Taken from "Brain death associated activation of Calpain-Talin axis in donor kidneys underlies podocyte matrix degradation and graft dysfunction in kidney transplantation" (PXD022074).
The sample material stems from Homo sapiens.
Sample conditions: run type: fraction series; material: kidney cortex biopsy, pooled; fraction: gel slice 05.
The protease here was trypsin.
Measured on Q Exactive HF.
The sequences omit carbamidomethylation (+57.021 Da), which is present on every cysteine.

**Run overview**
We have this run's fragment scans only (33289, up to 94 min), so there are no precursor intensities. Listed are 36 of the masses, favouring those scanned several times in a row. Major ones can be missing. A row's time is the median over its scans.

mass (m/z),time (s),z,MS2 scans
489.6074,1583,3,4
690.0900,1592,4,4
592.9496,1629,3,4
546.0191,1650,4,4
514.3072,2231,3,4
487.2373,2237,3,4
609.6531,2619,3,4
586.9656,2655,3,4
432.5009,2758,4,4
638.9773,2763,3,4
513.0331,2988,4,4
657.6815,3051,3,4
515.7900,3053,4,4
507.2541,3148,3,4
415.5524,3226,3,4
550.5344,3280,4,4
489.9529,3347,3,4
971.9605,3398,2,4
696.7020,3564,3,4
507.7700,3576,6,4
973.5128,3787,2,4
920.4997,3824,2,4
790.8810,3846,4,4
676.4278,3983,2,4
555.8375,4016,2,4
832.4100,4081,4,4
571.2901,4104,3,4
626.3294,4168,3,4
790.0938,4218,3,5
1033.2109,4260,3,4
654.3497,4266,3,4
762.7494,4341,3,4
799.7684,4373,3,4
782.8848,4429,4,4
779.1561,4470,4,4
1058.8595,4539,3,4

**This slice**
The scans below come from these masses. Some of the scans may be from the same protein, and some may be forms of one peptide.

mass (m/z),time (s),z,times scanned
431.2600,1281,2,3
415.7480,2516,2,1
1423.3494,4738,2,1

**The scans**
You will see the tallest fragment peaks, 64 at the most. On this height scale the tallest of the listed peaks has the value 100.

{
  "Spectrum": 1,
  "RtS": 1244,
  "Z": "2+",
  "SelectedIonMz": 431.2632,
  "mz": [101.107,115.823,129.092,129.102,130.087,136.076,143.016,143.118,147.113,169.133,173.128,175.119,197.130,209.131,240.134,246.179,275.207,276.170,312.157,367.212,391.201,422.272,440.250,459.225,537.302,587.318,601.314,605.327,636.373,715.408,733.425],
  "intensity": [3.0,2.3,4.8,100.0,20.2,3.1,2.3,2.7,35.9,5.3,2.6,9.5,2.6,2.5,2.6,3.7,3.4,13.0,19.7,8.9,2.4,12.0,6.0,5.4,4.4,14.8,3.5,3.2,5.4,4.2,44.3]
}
Top hit: KPVDFKK (confidence 0.99)
Ions assigned: 147.113 -> y1 +K, 275.207 -> y2 +K, 422.272 -> y3 +F, 537.302 -> y4 +D, 636.373 -> y5 +V, 733.425 -> y6 +P, 367.212 -> y6++, 440.250 -> b4, 587.318 -> b5 +F, 715.408 -> b6 +K, 129.102 -> y1-H2O, 130.087 -> y1-NH3, 209.131 -> b2-NH3, 101.107 -> a1, 169.133 -> internal-PV-CO, 197.130 -> internal-PV, 276.170 -> internal-FK, 312.157 -> internal-PVD, 459.225 -> internal-PVDF

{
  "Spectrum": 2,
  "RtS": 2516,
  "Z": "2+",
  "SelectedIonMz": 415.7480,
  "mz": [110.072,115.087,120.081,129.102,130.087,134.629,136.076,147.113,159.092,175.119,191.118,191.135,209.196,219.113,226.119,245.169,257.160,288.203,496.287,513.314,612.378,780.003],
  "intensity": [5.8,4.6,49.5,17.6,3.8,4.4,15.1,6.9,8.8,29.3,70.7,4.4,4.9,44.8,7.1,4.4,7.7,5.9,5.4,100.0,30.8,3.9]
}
Top hit: AFVPQLR (confidence 0.95)
Ions assigned: 175.119 -> y1 +R, 288.203 -> y2 +L, 513.314 -> y4 +PQ, 257.160 -> y4++, 612.378 -> y5 +V, 219.113 -> b2 +AF, 496.287 -> y4-NH3, 191.118 -> a2, 226.119 -> internal-PQ, 120.081 -> immonium F

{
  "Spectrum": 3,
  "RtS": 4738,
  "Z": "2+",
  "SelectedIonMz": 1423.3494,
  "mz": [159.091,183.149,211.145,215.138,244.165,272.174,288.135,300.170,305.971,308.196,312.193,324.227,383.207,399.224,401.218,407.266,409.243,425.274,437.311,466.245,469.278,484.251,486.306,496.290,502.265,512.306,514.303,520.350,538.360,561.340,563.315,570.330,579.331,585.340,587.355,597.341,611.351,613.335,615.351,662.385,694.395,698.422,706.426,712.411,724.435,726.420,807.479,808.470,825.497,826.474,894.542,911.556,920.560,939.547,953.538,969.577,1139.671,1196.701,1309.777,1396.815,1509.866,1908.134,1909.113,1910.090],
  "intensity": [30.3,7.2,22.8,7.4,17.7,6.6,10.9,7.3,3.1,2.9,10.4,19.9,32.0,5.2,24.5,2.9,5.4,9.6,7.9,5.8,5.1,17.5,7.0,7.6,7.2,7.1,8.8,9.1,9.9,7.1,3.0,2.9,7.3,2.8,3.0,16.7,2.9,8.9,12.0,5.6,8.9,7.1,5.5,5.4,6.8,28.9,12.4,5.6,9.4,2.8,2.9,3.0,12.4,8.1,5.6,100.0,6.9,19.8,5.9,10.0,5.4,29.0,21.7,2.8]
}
Top hit: LTWLTPLIPSTLLSLGGLPPLTGFLPK (confidence 0.99)
Ions assigned: 244.165 -> y2 +PK, 561.340 -> y5 +GFL, 662.385 -> y6 +T, 969.577 -> y9 +PPL, 1139.671 -> y11 +GL, 1196.701 -> y12 +G, 1309.777 -> y13 +L, 1396.815 -> y14 +S, 1908.134 -> y19, 215.138 -> b2 +LT, 401.218 -> b3 +W, 514.303 -> b4 +L, 615.351 -> b5 +T, 712.411 -> b6 +P, 825.497 -> b7 +L, 486.306 -> y4-H2O, 383.207 -> b3-H2O, 496.290 -> b4-H2O, 597.341 -> b5-H2O, 694.395 -> b6-H2O, 807.479 -> b7-H2O, 920.560 -> b8-H2O, 587.355 -> a5, 183.149 -> internal-PL-CO, 211.145 -> internal-PL, 272.174 -> internal-WL-CO, 288.135 -> internal-TW, 300.170 -> internal-WL, 308.196 -> internal-LPP, 312.193 -> internal-LTP, 324.227 -> internal-PLI, 399.224 -> internal-IPST, 409.243 -> internal-PPLT, 425.274 -> internal-LTPL, 502.265 -> internal-TWLT, 512.306 -> internal-PSTLL, 613.335 -> internal-PPLTGF, 159.091 -> immonium W

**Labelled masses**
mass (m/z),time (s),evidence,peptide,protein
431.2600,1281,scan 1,KPVDFKK,SMARCA4 (or a close relative)
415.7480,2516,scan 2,AFVPQLR,SMARCA4
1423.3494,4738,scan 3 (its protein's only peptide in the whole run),LTWLTPLIPSTLLSLGGLPPLTGFLPK,MT-ND2 (rests on one peptide)

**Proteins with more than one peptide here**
- Scans 1 and 2: 2 peptides of SWI/SNF-related matrix-associated actin-dependent regulator of chromatin subfamily A member 4 (SMARCA4, P51532). These scans cover residues 843-849 and 1503-1509 of its 1647 residues. 1 of the peptides could also come from a close relative.